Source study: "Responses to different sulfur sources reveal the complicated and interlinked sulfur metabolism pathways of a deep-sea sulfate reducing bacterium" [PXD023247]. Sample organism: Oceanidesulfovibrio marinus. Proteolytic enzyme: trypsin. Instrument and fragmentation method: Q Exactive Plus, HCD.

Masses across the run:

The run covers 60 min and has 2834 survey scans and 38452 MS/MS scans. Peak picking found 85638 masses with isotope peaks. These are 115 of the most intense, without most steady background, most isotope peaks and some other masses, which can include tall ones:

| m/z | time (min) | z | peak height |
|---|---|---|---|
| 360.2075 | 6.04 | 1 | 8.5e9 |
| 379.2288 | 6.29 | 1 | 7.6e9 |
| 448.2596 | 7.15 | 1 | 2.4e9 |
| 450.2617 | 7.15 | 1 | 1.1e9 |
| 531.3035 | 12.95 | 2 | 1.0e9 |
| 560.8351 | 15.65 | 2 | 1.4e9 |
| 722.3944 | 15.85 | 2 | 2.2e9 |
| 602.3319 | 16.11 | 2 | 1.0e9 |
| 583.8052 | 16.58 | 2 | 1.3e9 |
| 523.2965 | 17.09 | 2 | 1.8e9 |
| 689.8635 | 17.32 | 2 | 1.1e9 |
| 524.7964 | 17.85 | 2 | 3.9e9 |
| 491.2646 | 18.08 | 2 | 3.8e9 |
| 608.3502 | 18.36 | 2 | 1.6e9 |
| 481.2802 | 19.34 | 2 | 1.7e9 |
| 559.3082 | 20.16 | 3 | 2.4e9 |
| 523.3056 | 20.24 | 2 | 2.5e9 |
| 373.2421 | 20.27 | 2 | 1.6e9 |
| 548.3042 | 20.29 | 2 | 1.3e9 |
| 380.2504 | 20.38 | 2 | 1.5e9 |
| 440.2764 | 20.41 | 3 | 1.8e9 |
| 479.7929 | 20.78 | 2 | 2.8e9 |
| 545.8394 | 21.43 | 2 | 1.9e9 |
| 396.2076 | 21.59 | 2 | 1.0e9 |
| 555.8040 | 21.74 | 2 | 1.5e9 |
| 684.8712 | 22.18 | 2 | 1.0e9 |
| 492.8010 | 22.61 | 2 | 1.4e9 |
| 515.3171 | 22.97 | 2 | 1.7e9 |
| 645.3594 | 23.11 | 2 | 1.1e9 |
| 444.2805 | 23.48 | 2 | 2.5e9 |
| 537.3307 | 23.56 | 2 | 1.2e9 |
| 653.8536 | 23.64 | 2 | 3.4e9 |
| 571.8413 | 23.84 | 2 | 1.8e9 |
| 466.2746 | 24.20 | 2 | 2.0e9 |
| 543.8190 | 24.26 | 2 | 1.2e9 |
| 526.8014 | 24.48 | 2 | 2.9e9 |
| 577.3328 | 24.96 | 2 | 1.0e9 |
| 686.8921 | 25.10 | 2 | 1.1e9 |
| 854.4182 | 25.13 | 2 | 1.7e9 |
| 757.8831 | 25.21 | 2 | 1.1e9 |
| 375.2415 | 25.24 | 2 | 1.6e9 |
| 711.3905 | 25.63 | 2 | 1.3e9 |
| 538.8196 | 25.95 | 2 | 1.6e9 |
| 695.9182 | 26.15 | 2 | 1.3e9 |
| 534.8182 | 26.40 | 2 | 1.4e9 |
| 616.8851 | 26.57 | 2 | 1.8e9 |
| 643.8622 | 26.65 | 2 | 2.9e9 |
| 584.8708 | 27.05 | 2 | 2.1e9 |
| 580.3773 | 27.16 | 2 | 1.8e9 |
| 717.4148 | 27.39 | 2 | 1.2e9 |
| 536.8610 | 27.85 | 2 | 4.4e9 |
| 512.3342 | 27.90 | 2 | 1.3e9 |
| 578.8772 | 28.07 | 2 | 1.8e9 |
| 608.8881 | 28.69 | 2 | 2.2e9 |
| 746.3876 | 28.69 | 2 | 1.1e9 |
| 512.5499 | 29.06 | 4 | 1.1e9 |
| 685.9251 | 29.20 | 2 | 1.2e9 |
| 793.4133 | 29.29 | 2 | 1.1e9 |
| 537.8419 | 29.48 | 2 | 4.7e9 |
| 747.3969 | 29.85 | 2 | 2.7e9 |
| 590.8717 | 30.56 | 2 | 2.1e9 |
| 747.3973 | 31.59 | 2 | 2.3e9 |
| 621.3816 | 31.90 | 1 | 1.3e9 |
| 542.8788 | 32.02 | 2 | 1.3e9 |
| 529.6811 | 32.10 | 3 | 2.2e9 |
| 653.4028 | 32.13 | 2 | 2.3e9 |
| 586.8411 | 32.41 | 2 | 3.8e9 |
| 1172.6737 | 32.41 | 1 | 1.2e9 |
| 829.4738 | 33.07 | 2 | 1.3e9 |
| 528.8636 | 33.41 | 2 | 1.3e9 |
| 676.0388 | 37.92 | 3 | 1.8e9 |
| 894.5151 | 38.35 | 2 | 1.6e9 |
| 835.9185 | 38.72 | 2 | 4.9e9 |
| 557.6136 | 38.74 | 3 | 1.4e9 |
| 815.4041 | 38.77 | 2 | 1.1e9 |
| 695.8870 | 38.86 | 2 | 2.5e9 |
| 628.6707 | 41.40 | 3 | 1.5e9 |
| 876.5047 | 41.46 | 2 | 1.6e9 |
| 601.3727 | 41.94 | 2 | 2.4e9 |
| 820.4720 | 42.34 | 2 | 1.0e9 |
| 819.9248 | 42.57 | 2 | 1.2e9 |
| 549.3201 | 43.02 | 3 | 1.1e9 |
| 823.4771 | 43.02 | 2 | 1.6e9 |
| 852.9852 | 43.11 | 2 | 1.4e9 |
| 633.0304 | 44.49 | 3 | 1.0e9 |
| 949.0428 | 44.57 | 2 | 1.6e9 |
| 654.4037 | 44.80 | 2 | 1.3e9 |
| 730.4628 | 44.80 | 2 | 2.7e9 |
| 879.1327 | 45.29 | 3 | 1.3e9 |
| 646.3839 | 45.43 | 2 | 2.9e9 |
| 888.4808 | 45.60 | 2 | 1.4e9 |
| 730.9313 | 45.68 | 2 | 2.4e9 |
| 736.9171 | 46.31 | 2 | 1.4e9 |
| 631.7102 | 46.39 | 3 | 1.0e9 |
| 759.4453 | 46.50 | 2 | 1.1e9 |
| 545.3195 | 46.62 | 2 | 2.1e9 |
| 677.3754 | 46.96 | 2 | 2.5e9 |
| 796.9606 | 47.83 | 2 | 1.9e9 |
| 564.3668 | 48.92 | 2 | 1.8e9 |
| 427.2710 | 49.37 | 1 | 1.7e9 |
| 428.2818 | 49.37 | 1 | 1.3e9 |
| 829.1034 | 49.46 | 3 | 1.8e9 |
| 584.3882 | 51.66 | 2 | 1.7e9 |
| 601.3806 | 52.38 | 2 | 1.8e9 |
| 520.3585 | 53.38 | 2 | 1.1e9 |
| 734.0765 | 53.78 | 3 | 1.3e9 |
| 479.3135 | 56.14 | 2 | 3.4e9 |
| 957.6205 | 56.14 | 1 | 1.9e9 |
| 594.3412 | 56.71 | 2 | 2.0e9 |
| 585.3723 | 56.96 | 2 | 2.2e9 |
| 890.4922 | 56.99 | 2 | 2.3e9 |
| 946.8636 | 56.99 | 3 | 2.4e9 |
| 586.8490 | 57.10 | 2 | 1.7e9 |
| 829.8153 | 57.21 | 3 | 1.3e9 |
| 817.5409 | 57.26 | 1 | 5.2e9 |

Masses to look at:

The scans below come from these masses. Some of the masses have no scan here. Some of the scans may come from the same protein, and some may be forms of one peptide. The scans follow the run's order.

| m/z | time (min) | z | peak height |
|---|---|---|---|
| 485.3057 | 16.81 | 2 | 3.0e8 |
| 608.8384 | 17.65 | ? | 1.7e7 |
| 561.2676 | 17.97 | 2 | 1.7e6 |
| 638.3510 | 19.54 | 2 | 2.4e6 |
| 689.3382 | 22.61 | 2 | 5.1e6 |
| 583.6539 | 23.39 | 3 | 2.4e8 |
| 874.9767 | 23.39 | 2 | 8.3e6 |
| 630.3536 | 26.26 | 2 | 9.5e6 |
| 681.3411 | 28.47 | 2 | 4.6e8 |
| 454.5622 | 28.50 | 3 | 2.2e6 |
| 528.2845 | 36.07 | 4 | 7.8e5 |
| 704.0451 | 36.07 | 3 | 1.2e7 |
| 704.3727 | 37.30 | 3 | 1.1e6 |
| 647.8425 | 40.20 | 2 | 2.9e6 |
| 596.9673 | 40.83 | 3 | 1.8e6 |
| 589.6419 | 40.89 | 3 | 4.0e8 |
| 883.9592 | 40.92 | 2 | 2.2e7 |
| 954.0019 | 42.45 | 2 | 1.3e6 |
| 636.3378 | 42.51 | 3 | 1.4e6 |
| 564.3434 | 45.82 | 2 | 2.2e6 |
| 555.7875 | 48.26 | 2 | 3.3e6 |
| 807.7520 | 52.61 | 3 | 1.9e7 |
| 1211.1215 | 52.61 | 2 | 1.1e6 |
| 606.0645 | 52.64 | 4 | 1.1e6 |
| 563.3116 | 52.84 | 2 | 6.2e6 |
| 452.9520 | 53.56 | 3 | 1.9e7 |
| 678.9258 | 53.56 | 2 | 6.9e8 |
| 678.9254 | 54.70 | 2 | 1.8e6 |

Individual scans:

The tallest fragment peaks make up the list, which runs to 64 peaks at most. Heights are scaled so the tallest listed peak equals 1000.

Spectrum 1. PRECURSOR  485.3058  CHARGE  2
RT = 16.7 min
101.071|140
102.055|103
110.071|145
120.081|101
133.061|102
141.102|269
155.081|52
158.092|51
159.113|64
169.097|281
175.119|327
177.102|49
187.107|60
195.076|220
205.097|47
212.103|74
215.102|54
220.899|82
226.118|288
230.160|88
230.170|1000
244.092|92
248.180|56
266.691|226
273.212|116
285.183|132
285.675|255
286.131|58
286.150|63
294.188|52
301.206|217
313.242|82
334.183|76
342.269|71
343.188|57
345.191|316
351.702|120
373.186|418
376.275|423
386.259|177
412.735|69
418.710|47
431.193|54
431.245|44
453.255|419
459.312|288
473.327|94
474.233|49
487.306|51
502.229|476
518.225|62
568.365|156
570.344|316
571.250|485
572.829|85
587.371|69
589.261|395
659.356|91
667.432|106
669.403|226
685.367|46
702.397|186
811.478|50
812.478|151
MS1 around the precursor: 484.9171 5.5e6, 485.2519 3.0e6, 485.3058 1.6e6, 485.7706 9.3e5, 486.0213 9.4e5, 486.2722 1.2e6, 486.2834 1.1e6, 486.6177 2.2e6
Fragment ions: 175.119 = y1, 669.403 = y6, 301.206 = b1, 568.365 = b4, 667.432 = b5, 158.092 = y1-NH3, 286.150 = y2-NH3, 273.212 = a1, 101.071 = imm(Q), 230.170 = intact tag
Best hit: (+229.16)-APGIVQR [good, 90%]
From: ATP synthase subunit alpha (atpA, A0A6P1ZNI9)

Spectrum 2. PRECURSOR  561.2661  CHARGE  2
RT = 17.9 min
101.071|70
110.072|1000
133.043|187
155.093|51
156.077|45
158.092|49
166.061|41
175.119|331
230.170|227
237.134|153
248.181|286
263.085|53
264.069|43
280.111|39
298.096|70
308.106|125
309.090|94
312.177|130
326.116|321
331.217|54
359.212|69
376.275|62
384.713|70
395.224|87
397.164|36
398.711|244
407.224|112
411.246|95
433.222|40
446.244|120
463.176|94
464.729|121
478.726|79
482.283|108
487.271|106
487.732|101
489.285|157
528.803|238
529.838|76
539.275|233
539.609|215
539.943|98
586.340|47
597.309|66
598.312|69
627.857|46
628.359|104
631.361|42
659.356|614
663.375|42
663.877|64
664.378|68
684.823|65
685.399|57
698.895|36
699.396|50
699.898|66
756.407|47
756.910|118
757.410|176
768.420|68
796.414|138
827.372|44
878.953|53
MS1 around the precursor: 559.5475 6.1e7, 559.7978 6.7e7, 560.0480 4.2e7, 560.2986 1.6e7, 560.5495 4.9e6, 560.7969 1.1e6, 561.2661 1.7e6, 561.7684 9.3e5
Fragment ions: 326.116 = y2, 463.176 = y3, 659.356 = b4, 796.414 = b5, 398.711 = b5++, 478.726 = b6++, 308.106 = y2-H2O, 631.361 = a4, 768.420 = a5, 397.164 = VHC(+57.02) internal, 110.072 = imm(H), 133.043 = imm(C(cam)), 230.170 = intact tag
Best hit: (+229.16)-NTDVHC(+57.02)F [fair, 75%]
From: ATP synthase subunit alpha (atpA, A0A6P1ZNI9), if the peptide is right

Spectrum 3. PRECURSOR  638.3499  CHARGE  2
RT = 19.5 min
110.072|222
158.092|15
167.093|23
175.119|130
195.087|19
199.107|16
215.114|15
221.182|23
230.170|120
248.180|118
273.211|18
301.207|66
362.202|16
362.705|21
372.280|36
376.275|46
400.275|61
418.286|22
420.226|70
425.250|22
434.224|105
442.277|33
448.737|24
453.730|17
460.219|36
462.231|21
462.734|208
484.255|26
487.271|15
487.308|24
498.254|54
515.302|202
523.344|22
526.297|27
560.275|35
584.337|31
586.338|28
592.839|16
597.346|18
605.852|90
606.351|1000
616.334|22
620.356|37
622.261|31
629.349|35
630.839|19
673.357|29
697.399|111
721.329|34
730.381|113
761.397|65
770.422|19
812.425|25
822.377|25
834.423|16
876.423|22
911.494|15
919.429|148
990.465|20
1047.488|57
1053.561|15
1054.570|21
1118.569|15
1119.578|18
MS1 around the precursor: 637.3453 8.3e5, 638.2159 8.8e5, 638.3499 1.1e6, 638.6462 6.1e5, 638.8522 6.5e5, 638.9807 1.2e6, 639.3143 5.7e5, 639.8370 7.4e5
Fragment ions: 175.119 = y1, 442.277 = y4, 761.397 = y7, 876.423 = y8, 301.207 = b1, 400.275 = b2, 515.302 = b3, 586.338 = b4, 834.423 = b6, 158.092 = y1-NH3, 215.114 = y2-NH3, 425.250 = y4-NH3, 526.297 = y5-NH3, 697.399 = y7-CH4SO, 812.425 = y8-CH4SO, 911.494 = y9-CH4SO, 770.422 = b6-CH4SO, 273.211 = a1, 372.280 = a2, 487.308 = a3, 606.351 = prec-CH4SO++, 629.349 = prec-H2O++, 230.170 = intact tag
Best hit: (+229.16)-AVDAM(+15.99)TPIGR [firm, 99%]
From: ATP synthase subunit alpha (atpA, A0A6P1ZNI9)

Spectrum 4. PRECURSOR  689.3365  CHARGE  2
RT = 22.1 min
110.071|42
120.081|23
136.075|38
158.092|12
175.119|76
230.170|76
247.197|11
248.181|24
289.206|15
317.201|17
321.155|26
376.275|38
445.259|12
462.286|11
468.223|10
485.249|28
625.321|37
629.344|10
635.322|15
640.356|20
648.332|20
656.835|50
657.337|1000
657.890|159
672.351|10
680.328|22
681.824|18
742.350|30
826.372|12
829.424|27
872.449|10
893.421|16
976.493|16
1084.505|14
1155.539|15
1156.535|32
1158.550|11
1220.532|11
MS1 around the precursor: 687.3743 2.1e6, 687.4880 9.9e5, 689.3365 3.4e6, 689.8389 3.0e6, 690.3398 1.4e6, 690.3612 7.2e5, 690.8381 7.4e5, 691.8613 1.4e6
Fragment ions: 175.119 = y1, 485.249 = y3, 317.201 = b1, 445.259 = b3, 893.421 = b7, 158.092 = y1-NH3, 321.155 = y2-NH3, 468.223 = y3-NH3, 629.344 = b5-CH4SO, 829.424 = b7-CH4SO, 976.493 = b8-CH4SO, 289.206 = a1, 657.337 = prec-CH4SO++, 680.328 = prec-H2O++, 120.081 = imm(F), 136.075 = imm(Y), 230.170 = intact tag
Best hit: (+229.16)-SGATM(+15.99)AEFYR [tentative, 60%]
From: ATP synthase subunit alpha (atpA, A0A6P1ZNI9), if the peptide is right

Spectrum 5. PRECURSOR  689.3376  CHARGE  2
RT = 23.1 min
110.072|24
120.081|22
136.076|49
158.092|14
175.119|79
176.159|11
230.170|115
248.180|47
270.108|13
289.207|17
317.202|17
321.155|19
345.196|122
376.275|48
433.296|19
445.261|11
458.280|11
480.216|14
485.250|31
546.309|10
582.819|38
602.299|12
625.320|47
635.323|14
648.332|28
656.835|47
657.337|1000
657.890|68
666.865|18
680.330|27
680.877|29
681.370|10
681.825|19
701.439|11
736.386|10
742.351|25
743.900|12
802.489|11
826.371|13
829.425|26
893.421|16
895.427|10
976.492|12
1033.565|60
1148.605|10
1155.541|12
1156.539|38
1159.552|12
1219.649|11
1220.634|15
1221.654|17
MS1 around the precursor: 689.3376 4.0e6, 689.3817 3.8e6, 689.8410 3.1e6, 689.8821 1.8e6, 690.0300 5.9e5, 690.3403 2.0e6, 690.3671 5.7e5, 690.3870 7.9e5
Fragment ions: 175.119 = y1, 485.250 = y3, 317.202 = b1, 445.261 = b3, 546.309 = b4, 893.421 = b7, 158.092 = y1-NH3, 321.155 = y2-NH3, 829.425 = b7-CH4SO, 976.492 = b8-CH4SO, 289.207 = a1, 657.337 = prec-CH4SO++, 680.330 = prec-H2O++, 120.081 = imm(F), 136.076 = imm(Y), 230.170 = intact tag
Best hit: (+229.16)-SGATM(+15.99)AEFYR [fair, 70%]
From: ATP synthase subunit alpha (atpA, A0A6P1ZNI9), if the peptide is right

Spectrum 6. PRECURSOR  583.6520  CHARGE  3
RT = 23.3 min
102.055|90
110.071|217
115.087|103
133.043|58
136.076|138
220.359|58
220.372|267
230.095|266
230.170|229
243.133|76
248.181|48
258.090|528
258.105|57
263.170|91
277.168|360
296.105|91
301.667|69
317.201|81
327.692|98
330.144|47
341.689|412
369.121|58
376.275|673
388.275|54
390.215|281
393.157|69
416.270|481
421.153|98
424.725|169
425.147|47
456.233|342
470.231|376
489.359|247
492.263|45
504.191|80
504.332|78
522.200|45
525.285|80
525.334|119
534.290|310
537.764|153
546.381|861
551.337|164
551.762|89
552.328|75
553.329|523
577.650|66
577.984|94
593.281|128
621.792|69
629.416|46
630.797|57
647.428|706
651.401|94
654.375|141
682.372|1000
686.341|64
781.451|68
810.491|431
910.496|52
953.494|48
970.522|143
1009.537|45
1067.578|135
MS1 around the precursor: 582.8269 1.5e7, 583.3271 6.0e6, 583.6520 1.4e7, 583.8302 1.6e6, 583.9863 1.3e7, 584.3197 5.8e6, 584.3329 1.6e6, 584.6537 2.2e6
Fragment ions: 376.275 = y1, 489.359 = y2, 546.381 = y3, 647.428 = y4, 810.491 = y5, 970.522 = y6, 1067.578 = y7, 534.290 = y7++, 317.201 = b1, 416.270 = b2, 553.329 = b3, 277.168 = b3++, 682.372 = b4, 341.689 = b4++, 390.215 = b5++, 470.231 = b6++, 551.762 = b7++, 630.797 = b9++, 629.416 = y4-H2O, 953.494 = y6-NH3, 525.285 = y7-H2O++, 593.281 = b8-H2O++, 621.792 = b9-H2O++, 388.275 = a2, 525.334 = a3, 654.375 = a4, 577.650 = prec-H2O+++, 230.095 = PC(+57.02)-CO internal, 258.090 = PC(+57.02) internal, 421.153 = PC(+57.02)Y internal, 425.147 = C(+57.02)YT internal, 522.200 = PC(+57.02)YT internal, 102.055 = imm(E), 110.071 = imm(H), 133.043 = imm(C(cam)), 136.076 = imm(Y), 230.170 = intact tag, 577.984 = prec-H2O+++ iso1
Best hit: (+229.16)-SVHEPC(+57.02)YTGLK(+229.16) [firm, 99%]
From: ATP synthase subunit alpha (atpA, A0A6P1ZNI9)

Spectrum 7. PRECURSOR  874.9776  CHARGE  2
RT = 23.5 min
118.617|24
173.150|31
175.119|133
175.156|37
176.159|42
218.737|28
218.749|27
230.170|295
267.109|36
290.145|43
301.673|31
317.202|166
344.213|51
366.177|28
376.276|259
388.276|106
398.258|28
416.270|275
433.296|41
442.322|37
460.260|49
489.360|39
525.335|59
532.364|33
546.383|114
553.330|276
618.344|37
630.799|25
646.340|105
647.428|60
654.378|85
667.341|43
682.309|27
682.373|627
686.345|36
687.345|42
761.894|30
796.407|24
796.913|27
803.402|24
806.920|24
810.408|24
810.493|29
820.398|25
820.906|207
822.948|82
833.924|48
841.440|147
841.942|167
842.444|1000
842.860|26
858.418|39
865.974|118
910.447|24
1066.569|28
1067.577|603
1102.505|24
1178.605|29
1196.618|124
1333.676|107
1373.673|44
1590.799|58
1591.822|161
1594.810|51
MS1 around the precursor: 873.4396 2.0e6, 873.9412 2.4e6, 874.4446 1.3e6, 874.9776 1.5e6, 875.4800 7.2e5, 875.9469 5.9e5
Same neutral mass as scan 6, in a different charge state and at about the same time. Recurring here: scan 6's b4, b9++, y1, y2, y3, y4, y5 and y7.
Fragment ions: 376.276 = y1, 489.360 = y2, 546.383 = y3, 647.428 = y4, 810.493 = y5, 1067.577 = y7, 1196.618 = y8, 1333.676 = y9, 667.341 = y9++, 317.202 = b1, 416.270 = b2, 553.330 = b3, 682.373 = b4, 630.799 = b9++, 1373.673 = b10, 687.345 = b10++, 1178.605 = y8-H2O, 398.258 = b2-H2O, 388.276 = a2, 525.335 = a3, 654.378 = a4, 865.974 = prec-H2O++, 267.109 = HE internal, 366.177 = VHE internal, 230.170 = intact tag
Best hit: (+229.16)-SVHEPC(+57.02)YTGLK(+229.16) [firm, 99%]
From: ATP synthase subunit alpha (atpA, A0A6P1ZNI9)

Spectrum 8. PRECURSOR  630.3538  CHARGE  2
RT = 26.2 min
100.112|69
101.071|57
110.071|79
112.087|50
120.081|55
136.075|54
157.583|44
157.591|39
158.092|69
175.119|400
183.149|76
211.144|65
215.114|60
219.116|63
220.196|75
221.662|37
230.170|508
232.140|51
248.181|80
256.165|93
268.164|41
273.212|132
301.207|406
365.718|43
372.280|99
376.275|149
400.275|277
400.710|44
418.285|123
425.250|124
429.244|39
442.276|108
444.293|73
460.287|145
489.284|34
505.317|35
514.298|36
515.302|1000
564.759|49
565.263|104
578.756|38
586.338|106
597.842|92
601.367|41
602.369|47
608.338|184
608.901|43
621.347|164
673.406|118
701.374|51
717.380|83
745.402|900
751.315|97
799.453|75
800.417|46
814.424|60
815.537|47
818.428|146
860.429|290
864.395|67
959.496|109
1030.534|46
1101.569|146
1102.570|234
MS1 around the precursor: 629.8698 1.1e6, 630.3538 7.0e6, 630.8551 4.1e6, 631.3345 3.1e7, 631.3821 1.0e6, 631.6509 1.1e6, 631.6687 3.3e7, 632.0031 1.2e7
Against scan 3, the neutral mass is about 15.99 Da lighter. Recurring here: scan 3's b1, b2, b3, b4, y1 and y4. Moved by the same mass: scan 3's b6 to 818.428, y7 to 745.402, y8 to 860.429.
Fragment ions: 175.119 = y1, 232.140 = y2, 442.276 = y4, 745.402 = y7, 860.429 = y8, 959.496 = y9, 301.207 = b1, 400.275 = b2, 515.302 = b3, 586.338 = b4, 717.380 = b5, 818.428 = b6, 158.092 = y1-NH3, 215.114 = y2-NH3, 425.250 = y4-NH3, 800.417 = b6-H2O, 273.212 = a1, 372.280 = a2, 621.347 = prec-H2O++, 183.149 = PI-CO internal, 211.144 = PI internal, 268.164 = PIG internal, 112.087 = imm(R-NH3), 230.170 = intact tag
Best hit: (+229.16)-AVDAMTPIGR [firm, 99%]
From: ATP synthase subunit alpha (atpA, A0A6P1ZNI9)

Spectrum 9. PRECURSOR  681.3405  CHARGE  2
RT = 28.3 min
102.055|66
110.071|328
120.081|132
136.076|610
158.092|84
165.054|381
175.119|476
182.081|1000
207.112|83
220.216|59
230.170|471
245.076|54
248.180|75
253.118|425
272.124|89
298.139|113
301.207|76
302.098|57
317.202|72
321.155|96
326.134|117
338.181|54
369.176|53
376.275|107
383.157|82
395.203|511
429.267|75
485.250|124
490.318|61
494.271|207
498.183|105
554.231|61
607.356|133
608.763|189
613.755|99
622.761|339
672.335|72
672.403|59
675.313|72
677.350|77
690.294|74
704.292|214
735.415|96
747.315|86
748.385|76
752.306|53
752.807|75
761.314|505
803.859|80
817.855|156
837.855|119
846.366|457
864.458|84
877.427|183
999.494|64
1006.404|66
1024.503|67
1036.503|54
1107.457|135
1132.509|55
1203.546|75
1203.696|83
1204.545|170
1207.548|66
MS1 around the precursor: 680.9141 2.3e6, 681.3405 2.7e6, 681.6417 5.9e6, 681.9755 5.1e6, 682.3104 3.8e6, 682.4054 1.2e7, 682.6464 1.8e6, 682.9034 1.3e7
Fragment ions: 175.119 = y1, 338.181 = y2, 485.250 = y3, 317.202 = b1, 677.350 = b5, 748.385 = b6, 877.427 = b7, 1024.503 = b8, 158.092 = y1-NH3, 321.155 = y2-NH3, 672.335 = prec-H2O++, 102.055 = imm(E), 120.081 = imm(F), 136.076 = imm(Y), 230.170 = intact tag
Best hit: (+229.16)-SGATMAEFYR [firm, 99%]
From: ATP synthase subunit alpha (atpA, A0A6P1ZNI9)

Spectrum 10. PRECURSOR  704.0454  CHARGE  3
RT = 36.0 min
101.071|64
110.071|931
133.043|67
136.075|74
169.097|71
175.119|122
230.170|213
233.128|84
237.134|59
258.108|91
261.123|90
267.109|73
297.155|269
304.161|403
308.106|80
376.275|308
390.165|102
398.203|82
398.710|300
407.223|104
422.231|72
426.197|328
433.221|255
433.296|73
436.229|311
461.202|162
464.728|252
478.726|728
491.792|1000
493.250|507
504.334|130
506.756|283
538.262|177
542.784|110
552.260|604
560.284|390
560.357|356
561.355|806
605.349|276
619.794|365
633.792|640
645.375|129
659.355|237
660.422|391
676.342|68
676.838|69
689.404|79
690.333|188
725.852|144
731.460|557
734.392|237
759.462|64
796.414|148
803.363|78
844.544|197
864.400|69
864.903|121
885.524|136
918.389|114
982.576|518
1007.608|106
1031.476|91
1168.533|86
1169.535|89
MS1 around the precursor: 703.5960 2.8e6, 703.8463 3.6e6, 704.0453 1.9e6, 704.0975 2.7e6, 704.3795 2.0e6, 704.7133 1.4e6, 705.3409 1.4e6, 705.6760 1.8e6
Fragment ions: 376.275 = y1, 504.334 = y2, 561.355 = y3, 660.422 = y4, 731.460 = y5, 844.544 = y6, 1007.608 = y7, 560.284 = b3, 659.355 = b4, 796.414 = b5, 398.710 = b5++, 478.726 = b6++, 552.260 = b7++, 633.792 = b8++, 690.333 = b9++, 725.852 = b10++, 237.134 = VH internal, 308.106 = C(+57.02)F internal, 101.071 = imm(Q), 110.071 = imm(H), 133.043 = imm(C(cam)), 136.075 = imm(Y), 230.170 = intact tag
Best hit: (+229.16)-NTDVHC(+57.02)FYIAVGQK(+229.16) [firm, 99%]
From: ATP synthase subunit alpha (atpA, A0A6P1ZNI9)
Apparently also in the isolation window: (+229.16)-FLDEHNVPYEAVHLDQAQGDER (4+, m/z 703.59): 175.119 = y1, 304.161 = y2, 605.349 = b3, 734.392 = b4, 803.363 = y7, 918.389 = y8, 1031.476 = y9, 1168.533 = y10

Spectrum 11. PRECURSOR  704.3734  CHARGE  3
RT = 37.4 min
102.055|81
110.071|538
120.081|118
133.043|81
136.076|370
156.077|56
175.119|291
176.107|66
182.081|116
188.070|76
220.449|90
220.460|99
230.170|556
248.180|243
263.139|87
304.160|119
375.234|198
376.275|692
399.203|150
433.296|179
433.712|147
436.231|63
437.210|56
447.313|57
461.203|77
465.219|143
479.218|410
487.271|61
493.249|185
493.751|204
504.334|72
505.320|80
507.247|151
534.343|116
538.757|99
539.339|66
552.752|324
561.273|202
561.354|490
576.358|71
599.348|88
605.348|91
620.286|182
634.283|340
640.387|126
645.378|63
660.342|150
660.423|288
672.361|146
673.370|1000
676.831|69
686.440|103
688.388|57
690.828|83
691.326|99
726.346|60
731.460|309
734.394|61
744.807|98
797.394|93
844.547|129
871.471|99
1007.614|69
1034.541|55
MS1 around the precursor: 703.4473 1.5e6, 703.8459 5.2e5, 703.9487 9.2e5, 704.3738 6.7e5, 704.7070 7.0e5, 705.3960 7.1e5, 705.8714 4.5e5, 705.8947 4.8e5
Against scan 10, the neutral mass is about 0.98 Da heavier. The peaks in common include that scan's y1, y2, y3, y4, y5, y6 and y7. Moved by the same mass, divided by the ion's charge: scan 10's b3 to 561.273, b4 to 660.342, b5 to 797.394, b5++ to 399.203, b6++ to 479.218.
Fragment ions: 376.275 = y1, 504.334 = y2, 561.354 = y3, 660.423 = y4, 731.460 = y5, 844.547 = y6, 1007.614 = y7, 561.273 = b3, 660.342 = b4, 797.394 = b5, 399.203 = b5++, 479.218 = b6++, 552.752 = b7++, 634.283 = b8++, 690.828 = b9++, 726.346 = b10++, 110.071 = imm(H), 120.081 = imm(F), 133.043 = imm(C(cam)), 136.076 = imm(Y), 230.170 = intact tag, 691.326 = b9++ iso1
Best hit: (+229.16)-N(+0.98)TDVHC(+57.02)FYIAVGQK(+229.16) [good, 95%]
From: ATP synthase subunit alpha (atpA, A0A6P1ZNI9)

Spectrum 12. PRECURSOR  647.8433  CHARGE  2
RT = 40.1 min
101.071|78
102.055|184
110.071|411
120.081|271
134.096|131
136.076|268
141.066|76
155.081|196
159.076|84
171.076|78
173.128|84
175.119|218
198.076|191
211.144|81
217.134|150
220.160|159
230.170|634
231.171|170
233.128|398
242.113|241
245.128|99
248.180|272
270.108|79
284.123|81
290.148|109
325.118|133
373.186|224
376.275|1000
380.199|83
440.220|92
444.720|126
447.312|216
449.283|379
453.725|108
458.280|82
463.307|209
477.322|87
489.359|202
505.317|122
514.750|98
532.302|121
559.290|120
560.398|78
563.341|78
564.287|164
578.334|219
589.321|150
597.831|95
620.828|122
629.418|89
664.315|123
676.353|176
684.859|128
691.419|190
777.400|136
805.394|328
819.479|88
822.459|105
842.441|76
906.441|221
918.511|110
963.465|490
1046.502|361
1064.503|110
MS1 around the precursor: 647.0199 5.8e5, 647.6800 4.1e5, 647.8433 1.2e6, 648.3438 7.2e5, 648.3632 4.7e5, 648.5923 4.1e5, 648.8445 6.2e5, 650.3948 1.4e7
Fragment ions: 231.171 = y2, 458.280 = b2, 589.321 = b3, 676.353 = b4, 805.394 = b5, 906.441 = b6, 963.465 = b7, 1064.503 = b8, 1046.502 = b8-H2O, 777.400 = a5, 102.055 = imm(E), 230.170 = intact tag
Best hit: (+229.16)-VEMSETGTVL [firm, 99%]
From: ATP synthase subunit alpha (atpA, A0A6P1ZNI9)

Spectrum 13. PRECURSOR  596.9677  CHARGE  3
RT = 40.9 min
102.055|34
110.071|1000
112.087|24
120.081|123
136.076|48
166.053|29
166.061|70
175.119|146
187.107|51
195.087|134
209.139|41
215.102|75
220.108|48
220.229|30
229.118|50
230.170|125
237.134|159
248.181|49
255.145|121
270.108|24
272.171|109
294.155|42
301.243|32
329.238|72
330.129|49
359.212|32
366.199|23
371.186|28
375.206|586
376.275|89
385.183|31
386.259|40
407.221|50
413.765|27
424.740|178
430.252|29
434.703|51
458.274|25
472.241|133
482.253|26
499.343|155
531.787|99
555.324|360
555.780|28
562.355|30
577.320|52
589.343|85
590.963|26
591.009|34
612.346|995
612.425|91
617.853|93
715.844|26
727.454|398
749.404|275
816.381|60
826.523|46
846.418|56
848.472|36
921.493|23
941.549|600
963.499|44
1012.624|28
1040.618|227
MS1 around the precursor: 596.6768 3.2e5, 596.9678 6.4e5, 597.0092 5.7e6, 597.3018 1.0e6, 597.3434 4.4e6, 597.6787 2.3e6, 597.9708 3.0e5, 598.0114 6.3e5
Fragment ions: no assignments
Best hit: no reliable match

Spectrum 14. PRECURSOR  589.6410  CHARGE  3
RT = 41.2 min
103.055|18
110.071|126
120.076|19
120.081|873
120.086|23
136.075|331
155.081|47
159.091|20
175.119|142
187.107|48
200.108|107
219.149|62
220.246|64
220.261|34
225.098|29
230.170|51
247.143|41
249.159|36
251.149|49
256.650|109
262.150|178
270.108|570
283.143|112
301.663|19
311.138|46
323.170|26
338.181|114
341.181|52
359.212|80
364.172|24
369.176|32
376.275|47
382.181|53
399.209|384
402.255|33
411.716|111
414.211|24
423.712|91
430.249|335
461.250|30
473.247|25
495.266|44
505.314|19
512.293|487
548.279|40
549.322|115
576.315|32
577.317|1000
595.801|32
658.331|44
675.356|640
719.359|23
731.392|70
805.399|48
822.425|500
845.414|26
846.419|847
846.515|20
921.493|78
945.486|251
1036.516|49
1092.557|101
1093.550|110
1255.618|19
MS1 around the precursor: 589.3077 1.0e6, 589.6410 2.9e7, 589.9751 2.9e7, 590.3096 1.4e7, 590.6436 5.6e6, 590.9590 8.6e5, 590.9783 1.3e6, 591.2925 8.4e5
Fragment ions: 175.119 = y1, 262.150 = y2, 399.209 = y3, 200.108 = y3++, 512.293 = y4, 256.650 = y4++, 675.356 = y5, 338.181 = y5++, 822.425 = y6, 411.716 = y6++, 921.493 = y7, 461.250 = y7++, 1036.516 = y8, 1093.550 = y9, 595.801 = y10++, 359.212 = b1, 430.249 = b2, 577.317 = b3, 731.392 = b5, 846.419 = b6, 945.486 = b7, 1092.557 = b8, 1255.618 = b9, 382.181 = y3-NH3, 495.266 = y4-NH3, 658.331 = y5-NH3, 805.399 = y6-NH3, 402.255 = a2, 549.322 = a3, 155.081 = PG internal, 219.149 = VF-CO internal, 225.098 = HS internal, 247.143 = VF internal, 251.149 = LH internal, 270.108 = PGD internal, 283.143 = FY-CO internal, 311.138 = FY internal, 369.176 = PGDV internal, 414.211 = YLH internal, 110.071 = imm(H), 120.081 = imm(F), 136.075 = imm(Y), 230.170 = intact tag
Best hit: (+229.16)-EAFPGDVFYLHSR [firm, 99%]
From: ATP synthase subunit alpha (atpA, A0A6P1ZNI9)

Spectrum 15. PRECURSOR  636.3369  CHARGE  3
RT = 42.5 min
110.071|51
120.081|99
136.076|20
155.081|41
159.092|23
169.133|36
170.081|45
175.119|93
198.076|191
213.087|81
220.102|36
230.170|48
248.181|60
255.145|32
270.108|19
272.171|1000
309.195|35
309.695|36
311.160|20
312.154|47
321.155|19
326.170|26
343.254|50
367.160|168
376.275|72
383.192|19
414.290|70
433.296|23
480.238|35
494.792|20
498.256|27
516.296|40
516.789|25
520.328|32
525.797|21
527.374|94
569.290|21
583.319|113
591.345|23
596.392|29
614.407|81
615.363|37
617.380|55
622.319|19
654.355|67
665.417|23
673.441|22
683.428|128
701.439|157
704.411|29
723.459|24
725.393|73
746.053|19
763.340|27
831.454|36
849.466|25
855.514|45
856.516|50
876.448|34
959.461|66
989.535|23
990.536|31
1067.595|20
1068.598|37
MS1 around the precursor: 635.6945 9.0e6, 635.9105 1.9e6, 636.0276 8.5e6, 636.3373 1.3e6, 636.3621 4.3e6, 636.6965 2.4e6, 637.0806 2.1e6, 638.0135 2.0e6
Fragment ions: 175.119 = y1, 763.340 = y7, 959.461 = y9, 480.238 = y9++, 516.296 = b3, 615.363 = b4, 849.466 = b6, 831.454 = b6-H2O, 120.081 = imm(F), 230.170 = intact tag
Best hit: (+229.16)-TGQVFSVPVGDEVMGR [good, 90%]
From: ATP synthase subunit alpha (atpA, A0A6P1ZNI9)
Apparently also in the isolation window: (+229.16)-IAISSPGPDLAAPVDPR (3+, m/z 635.69): 272.171 = y2, 414.290 = b2, 527.374 = b3, 583.319 = y5, 614.407 = b4, 654.355 = y6, 701.439 = b5, 725.393 = y7, 855.514 = b7, 1067.595 = b9

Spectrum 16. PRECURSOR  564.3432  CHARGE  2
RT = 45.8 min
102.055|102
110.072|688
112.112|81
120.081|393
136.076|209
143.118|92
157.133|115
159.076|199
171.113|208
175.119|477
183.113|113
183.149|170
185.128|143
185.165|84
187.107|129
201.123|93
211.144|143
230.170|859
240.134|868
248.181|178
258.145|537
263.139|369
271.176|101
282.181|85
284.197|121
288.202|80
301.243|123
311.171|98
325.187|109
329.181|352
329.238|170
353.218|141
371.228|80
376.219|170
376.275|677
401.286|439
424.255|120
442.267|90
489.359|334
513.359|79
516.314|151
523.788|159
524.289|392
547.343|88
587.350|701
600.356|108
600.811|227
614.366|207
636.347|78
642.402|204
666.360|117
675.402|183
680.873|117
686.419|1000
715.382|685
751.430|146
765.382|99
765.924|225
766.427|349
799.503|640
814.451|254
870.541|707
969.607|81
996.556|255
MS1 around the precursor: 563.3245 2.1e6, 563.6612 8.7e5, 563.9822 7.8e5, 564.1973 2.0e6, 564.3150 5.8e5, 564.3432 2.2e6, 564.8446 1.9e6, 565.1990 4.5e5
Fragment ions: 175.119 = y1, 288.202 = y2, 401.286 = y3, 516.314 = y4, 587.350 = y5, 686.419 = y6, 799.503 = y7, 870.541 = y8, 969.607 = y9, 159.076 = b2, 258.145 = b3, 329.181 = b4, 442.267 = b5, 271.176 = y2-NH3, 240.134 = b3-H2O, 311.171 = b4-H2O, 424.255 = b5-H2O, 284.197 = VAL internal, 371.228 = SVAL internal
Best hit: ASVALVADILR [firm, 99%]
From: ATP synthase subunit alpha (atpA, A0A6P1ZNI9)

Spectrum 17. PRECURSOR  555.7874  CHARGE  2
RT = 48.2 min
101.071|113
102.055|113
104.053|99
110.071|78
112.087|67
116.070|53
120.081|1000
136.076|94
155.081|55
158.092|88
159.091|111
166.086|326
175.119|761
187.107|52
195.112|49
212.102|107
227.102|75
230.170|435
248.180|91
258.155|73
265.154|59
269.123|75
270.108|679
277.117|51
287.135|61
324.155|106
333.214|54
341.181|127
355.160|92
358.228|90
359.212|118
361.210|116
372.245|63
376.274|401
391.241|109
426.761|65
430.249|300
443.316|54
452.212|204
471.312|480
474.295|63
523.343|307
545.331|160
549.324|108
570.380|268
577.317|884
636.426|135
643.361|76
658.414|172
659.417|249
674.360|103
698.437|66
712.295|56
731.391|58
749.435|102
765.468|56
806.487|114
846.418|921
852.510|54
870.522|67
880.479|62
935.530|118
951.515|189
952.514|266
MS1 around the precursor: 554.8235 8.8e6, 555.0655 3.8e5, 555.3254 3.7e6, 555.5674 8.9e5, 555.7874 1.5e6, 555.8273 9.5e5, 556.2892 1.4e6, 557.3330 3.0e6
Compared with scan 14, the neutral mass is about 656.34 Da lighter. Recurring here: scan 14's b1, b2, b3, b5 and b6. Shifted by that mass: scan 14's y6 to 166.086 (y1 here), y7 to 265.154 (y2 here).
Fragment ions: 166.086 = y1, 265.154 = y2, 359.212 = b1, 430.249 = b2, 577.317 = b3, 731.391 = b5, 846.418 = b6, 549.324 = a3, 270.108 = PGD internal, 102.055 = imm(E), 120.081 = imm(F), 230.170 = intact tag
Best hit: (+229.16)-EAFPGDVF [firm, 99%]
From: ATP synthase subunit alpha (atpA, A0A6P1ZNI9)

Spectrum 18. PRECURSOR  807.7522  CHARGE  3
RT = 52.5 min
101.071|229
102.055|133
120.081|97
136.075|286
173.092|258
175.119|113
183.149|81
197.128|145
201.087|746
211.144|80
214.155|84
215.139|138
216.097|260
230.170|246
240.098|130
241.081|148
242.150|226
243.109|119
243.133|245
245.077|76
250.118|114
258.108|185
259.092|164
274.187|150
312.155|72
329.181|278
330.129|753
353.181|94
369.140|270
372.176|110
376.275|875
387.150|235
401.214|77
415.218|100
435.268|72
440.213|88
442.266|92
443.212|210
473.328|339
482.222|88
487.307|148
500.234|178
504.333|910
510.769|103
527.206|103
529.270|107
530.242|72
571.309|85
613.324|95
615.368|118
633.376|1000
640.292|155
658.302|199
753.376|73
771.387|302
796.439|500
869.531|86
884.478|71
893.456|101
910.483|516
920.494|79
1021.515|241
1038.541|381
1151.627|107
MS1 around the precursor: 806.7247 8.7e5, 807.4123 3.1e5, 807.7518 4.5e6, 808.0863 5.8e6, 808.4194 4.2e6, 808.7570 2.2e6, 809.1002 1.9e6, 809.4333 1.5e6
Fragment ions: 376.275 = y1, 504.333 = y2, 633.376 = y3, 796.439 = y4, 910.483 = y5, 1038.541 = y6, 1151.627 = y7, 201.087 = b2, 330.129 = b3, 443.212 = b4, 530.242 = b5, 658.302 = b6, 771.387 = b7, 884.478 = b8, 487.307 = y2-NH3, 615.368 = y3-H2O, 893.456 = y5-NH3, 1021.515 = y6-NH3, 510.769 = y6-H2O++, 640.292 = b6-H2O, 753.376 = b7-H2O, 173.092 = a2, 415.218 = a4, 214.155 = QI-CO internal, 215.139 = EI-CO internal, 216.097 = SQ internal, 240.098 = EQ-H2O internal, 241.081 = EE-H2O internal, 242.150 = QI internal, 243.109 = QN internal, 243.133 = EI internal, 258.108 = EQ internal, 259.092 = EE internal, 329.181 = ISQ internal, 369.140 = EEQ-H2O internal, 372.176 = EEI internal, 387.150 = EEQ internal, 442.266 = ISQI internal, 500.234 = IEEQ internal, 101.071 = imm(Q), 102.055 = imm(E), 136.075 = imm(Y), 230.170 = intact tag
Best hit: AEEISQIIEEQIQNYEQK(+229.16) [firm, 99%]
From: ATP synthase subunit alpha (atpA, A0A6P1ZNI9)

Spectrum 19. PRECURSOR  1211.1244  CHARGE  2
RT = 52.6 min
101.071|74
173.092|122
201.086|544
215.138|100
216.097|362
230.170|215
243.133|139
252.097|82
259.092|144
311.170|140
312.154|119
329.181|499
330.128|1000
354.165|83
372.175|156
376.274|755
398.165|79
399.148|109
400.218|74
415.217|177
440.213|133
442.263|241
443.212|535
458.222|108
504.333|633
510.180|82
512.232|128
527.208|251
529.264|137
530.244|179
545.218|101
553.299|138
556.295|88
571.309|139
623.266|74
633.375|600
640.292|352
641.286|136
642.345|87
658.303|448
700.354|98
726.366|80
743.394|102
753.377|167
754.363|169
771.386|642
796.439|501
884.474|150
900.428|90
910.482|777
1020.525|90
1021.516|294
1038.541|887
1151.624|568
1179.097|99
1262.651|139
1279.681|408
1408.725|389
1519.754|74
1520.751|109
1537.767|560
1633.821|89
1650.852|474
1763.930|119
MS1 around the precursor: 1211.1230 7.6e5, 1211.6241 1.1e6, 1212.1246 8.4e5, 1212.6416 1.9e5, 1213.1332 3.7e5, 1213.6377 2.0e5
Same neutral mass as scan 18, at another charge and at about the same time. The peaks in common include scan 18's b8, y1, y2, y3, y4, y5, y6 and y7.
Fragment ions: 376.274 = y1, 504.333 = y2, 633.375 = y3, 796.439 = y4, 910.482 = y5, 1038.541 = y6, 1151.624 = y7, 1279.681 = y8, 1408.725 = y9, 1537.767 = y10, 1650.852 = y11, 1763.930 = y12, 201.086 = b2, 330.128 = b3, 443.212 = b4, 530.244 = b5, 658.303 = b6, 771.386 = b7, 884.474 = b8, 1020.525 = y6-H2O, 1021.516 = y6-NH3, 1262.651 = y8-NH3, 1519.754 = y10-H2O, 1520.751 = y10-NH3, 1633.821 = y11-NH3, 512.232 = b5-H2O, 640.292 = b6-H2O, 753.377 = b7-H2O, 754.363 = b7-NH3, 173.092 = a2, 415.217 = a4, 743.394 = a7, 215.138 = EI-CO internal, 216.097 = SQ internal, 243.133 = EI internal, 259.092 = EE internal, 311.170 = ISQ-H2O internal, 329.181 = ISQ internal, 354.165 = EEI-H2O internal, 372.175 = EEI internal, 442.263 = ISQI internal, 458.222 = EISQ internal, 101.071 = imm(Q), 230.170 = intact tag
Best hit: AEEISQIIEEQIQNYEQK(+229.16) [firm, 99%]
From: ATP synthase subunit alpha (atpA, A0A6P1ZNI9)

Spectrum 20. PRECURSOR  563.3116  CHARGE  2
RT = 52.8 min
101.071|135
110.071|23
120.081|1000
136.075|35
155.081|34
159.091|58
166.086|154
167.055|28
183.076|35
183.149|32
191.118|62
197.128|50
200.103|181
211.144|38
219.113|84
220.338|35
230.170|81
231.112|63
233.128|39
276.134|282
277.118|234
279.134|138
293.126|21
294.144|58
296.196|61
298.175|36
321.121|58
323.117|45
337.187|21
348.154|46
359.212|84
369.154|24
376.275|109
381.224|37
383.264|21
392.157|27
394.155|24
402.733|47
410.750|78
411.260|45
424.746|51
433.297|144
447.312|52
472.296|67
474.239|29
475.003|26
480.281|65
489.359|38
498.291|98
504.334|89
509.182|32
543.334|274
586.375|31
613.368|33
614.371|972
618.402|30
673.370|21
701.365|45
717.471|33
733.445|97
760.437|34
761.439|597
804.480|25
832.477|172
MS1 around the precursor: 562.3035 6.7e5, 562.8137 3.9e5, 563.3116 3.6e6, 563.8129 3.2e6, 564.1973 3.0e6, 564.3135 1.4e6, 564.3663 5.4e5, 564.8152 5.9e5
Fragment ions: 166.086 = y1, 294.144 = y2, 359.212 = b1, 472.296 = b2, 543.334 = b3, 614.371 = b4, 761.439 = b5, 832.477 = b6, 276.134 = y2-H2O, 277.118 = y2-NH3, 348.154 = y3-NH3, 586.375 = a4, 733.445 = a5, 804.480 = a6, 191.118 = AF-CO internal, 200.103 = AQ internal, 219.113 = AF internal, 101.071 = imm(Q), 120.081 = imm(F), 230.170 = intact tag
Best hit: (+229.16)-ELAAFAQF [firm, 99%]
From: ATP synthase subunit alpha (atpA, A0A6P1ZNI9)

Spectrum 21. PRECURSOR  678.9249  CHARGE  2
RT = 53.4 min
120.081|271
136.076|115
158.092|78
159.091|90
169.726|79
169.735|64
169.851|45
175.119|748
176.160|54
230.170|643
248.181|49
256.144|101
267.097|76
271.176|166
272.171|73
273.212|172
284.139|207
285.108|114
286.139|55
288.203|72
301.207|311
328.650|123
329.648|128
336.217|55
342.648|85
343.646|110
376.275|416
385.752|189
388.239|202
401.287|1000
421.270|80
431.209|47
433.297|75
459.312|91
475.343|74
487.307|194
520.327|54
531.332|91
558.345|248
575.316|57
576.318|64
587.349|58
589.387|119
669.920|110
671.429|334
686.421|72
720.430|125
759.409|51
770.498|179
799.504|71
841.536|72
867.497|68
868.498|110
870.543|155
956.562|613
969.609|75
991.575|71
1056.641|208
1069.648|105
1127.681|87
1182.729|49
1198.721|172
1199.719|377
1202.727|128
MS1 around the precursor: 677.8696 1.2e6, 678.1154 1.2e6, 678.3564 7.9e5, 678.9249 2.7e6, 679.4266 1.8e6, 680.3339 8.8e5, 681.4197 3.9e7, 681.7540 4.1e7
Relative to scan 16, the neutral mass is about 229.16 Da heavier. Shared peaks include scan 16's y1, y2, y3, y5, y6, y7, y8 and y9. Shifted by that mass: scan 16's b2 to 388.239, b3 to 487.307, b4 to 558.345, b5 to 671.429.
Fragment ions: 175.119 = y1, 288.203 = y2, 401.287 = y3, 587.349 = y5, 686.421 = y6, 799.504 = y7, 870.543 = y8, 969.609 = y9, 1056.641 = y10, 301.207 = b1, 388.239 = b2, 487.307 = b3, 558.345 = b4, 671.429 = b5, 770.498 = b6, 841.536 = b7, 956.562 = b8, 1069.648 = b9, 1182.729 = b10, 158.092 = y1-NH3, 271.176 = y2-NH3, 273.212 = a1, 459.312 = a3, 669.920 = prec-H2O++, 286.139 = VAD internal, 230.170 = intact tag
Best hit: (+229.16)-ASVALVADILR [firm, 99%]
From: ATP synthase subunit alpha (atpA, A0A6P1ZNI9)

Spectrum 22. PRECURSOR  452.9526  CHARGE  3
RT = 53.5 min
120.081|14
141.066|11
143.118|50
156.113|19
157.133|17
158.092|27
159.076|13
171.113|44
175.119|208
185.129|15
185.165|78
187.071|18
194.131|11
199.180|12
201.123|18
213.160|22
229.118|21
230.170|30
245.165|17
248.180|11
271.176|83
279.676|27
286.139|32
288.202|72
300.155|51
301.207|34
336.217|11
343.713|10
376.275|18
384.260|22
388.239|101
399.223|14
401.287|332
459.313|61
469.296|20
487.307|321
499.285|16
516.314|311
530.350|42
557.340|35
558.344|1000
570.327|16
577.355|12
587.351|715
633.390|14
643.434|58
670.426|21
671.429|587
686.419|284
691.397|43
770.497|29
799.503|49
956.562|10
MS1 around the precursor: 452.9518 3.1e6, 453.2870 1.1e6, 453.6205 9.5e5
The same neutral mass as scan 21, at another charge and at about the same time. The peaks in common include that scan's b6, b8, y1, y2, y3, y5, y6 and y7.
Fragment ions: 175.119 = y1, 288.202 = y2, 401.287 = y3, 516.314 = y4, 587.351 = y5, 686.419 = y6, 343.713 = y6++, 799.503 = y7, 301.207 = b1, 388.239 = b2, 487.307 = b3, 558.344 = b4, 671.429 = b5, 770.497 = b6, 956.562 = b8, 158.092 = y1-NH3, 271.176 = y2-NH3, 384.260 = y3-NH3, 499.285 = y4-NH3, 570.327 = y5-NH3, 469.296 = b3-H2O, 459.313 = a3, 530.350 = a4, 643.434 = a5, 143.118 = VA-CO internal, 157.133 = AL-CO internal, 159.076 = AD-CO internal, 171.113 = VA internal, 185.129 = AL internal, 185.165 = LV-CO internal, 187.071 = AD internal, 201.123 = DI-CO internal, 213.160 = LV internal, 229.118 = DI internal, 286.139 = VAD internal, 300.155 = ADI internal, 399.223 = LVAD internal, 230.170 = intact tag
Best hit: (+229.16)-ASVALVADILR [firm, 99%]
From: ATP synthase subunit alpha (atpA, A0A6P1ZNI9)

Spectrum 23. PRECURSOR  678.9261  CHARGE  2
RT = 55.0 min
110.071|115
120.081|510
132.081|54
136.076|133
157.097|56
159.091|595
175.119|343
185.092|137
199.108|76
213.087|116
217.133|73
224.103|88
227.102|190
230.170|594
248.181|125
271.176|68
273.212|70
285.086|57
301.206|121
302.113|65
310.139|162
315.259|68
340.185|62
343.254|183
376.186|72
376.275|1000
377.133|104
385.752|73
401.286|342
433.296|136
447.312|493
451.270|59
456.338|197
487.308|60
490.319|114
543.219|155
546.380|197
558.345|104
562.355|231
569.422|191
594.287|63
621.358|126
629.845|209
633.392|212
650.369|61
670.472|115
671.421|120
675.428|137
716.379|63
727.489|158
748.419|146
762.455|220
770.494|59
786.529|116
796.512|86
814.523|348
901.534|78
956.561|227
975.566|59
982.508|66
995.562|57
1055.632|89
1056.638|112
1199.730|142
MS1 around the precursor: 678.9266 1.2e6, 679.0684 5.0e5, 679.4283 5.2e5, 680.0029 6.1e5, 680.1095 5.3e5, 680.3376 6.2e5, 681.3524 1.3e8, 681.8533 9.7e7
The same neutral mass as scan 22, in a different charge state, but 2 min later. The peaks in common include that scan's b1, b3, b4, b5, b6, b8, y1 and y3.
Fragment ions: 175.119 = y1, 401.286 = y3, 1056.638 = y10, 301.206 = b1, 487.308 = b3, 558.345 = b4, 671.421 = b5, 770.494 = b6, 956.561 = b8, 271.176 = y2-NH3, 273.212 = a1, 230.170 = intact tag
Best hit: (+229.16)-ASVALVADILR [firm, 99%]
From: ATP synthase subunit alpha (atpA, A0A6P1ZNI9)

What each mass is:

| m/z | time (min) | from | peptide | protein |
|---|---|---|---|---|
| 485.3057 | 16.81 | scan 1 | (+229.16)-APGIVQR | atpA |
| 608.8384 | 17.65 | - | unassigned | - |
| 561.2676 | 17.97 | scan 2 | (+229.16)-NTDVHC(+57.02)F (uncertain) | atpA, if the peptide is right |
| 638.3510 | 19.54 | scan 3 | (+229.16)-AVDAM(+15.99)TPIGR | atpA |
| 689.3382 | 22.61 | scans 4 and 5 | (+229.16)-SGATM(+15.99)AEFYR (uncertain) | atpA, if the peptide is right |
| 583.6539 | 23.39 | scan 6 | (+229.16)-SVHEPC(+57.02)YTGLK(+229.16) | atpA |
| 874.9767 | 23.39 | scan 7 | (+229.16)-SVHEPC(+57.02)YTGLK(+229.16) | atpA |
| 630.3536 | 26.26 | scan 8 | (+229.16)-AVDAMTPIGR | atpA |
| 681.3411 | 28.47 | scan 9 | (+229.16)-SGATMAEFYR | atpA |
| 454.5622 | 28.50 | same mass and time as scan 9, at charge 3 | (+229.16)-SGATMAEFYR | atpA |
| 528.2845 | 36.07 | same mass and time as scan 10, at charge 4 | (+229.16)-NTDVHC(+57.02)FYIAVGQK(+229.16) | atpA |
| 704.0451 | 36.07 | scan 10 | (+229.16)-NTDVHC(+57.02)FYIAVGQK(+229.16) | atpA |
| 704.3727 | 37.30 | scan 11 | (+229.16)-N(+0.98)TDVHC(+57.02)FYIAVGQK(+229.16) | atpA |
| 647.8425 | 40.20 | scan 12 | (+229.16)-VEMSETGTVL | atpA |
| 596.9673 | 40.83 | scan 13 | unassigned | - |
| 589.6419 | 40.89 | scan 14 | (+229.16)-EAFPGDVFYLHSR | atpA |
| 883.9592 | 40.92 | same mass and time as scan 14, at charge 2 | (+229.16)-EAFPGDVFYLHSR | atpA |
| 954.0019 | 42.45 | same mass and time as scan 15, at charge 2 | (+229.16)-TGQVFSVPVGDEVMGR | atpA |
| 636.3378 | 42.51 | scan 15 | (+229.16)-TGQVFSVPVGDEVMGR | atpA |
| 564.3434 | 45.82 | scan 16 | ASVALVADILR | atpA |
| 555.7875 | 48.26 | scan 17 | (+229.16)-EAFPGDVF | atpA |
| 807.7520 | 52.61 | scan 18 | AEEISQIIEEQIQNYEQK(+229.16) | atpA |
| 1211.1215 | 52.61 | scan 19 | AEEISQIIEEQIQNYEQK(+229.16) | atpA |
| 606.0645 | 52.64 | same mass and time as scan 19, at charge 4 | AEEISQIIEEQIQNYEQK(+229.16) | atpA |
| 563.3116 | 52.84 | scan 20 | (+229.16)-ELAAFAQF | atpA |
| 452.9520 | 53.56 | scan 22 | (+229.16)-ASVALVADILR | atpA |
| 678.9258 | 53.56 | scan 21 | (+229.16)-ASVALVADILR | atpA |
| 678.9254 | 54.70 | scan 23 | (+229.16)-ASVALVADILR | atpA |

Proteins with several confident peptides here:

- Scans 1, 3, 6, 7, 8, 9, 10, 11, 12, 14, 15, 16, 17, 18, 19, 20, 21, 22 and 23: 12 peptides of ATP synthase subunit alpha (atpA, A0A6P1ZNI9). These scans cover residues 5-32, 91-106, 133-139, 141-161, 188-201, 203-213, 241-250, 284-296 and 391-398 of its 502 residues. Scans 2, 4 and 5 may belong here too.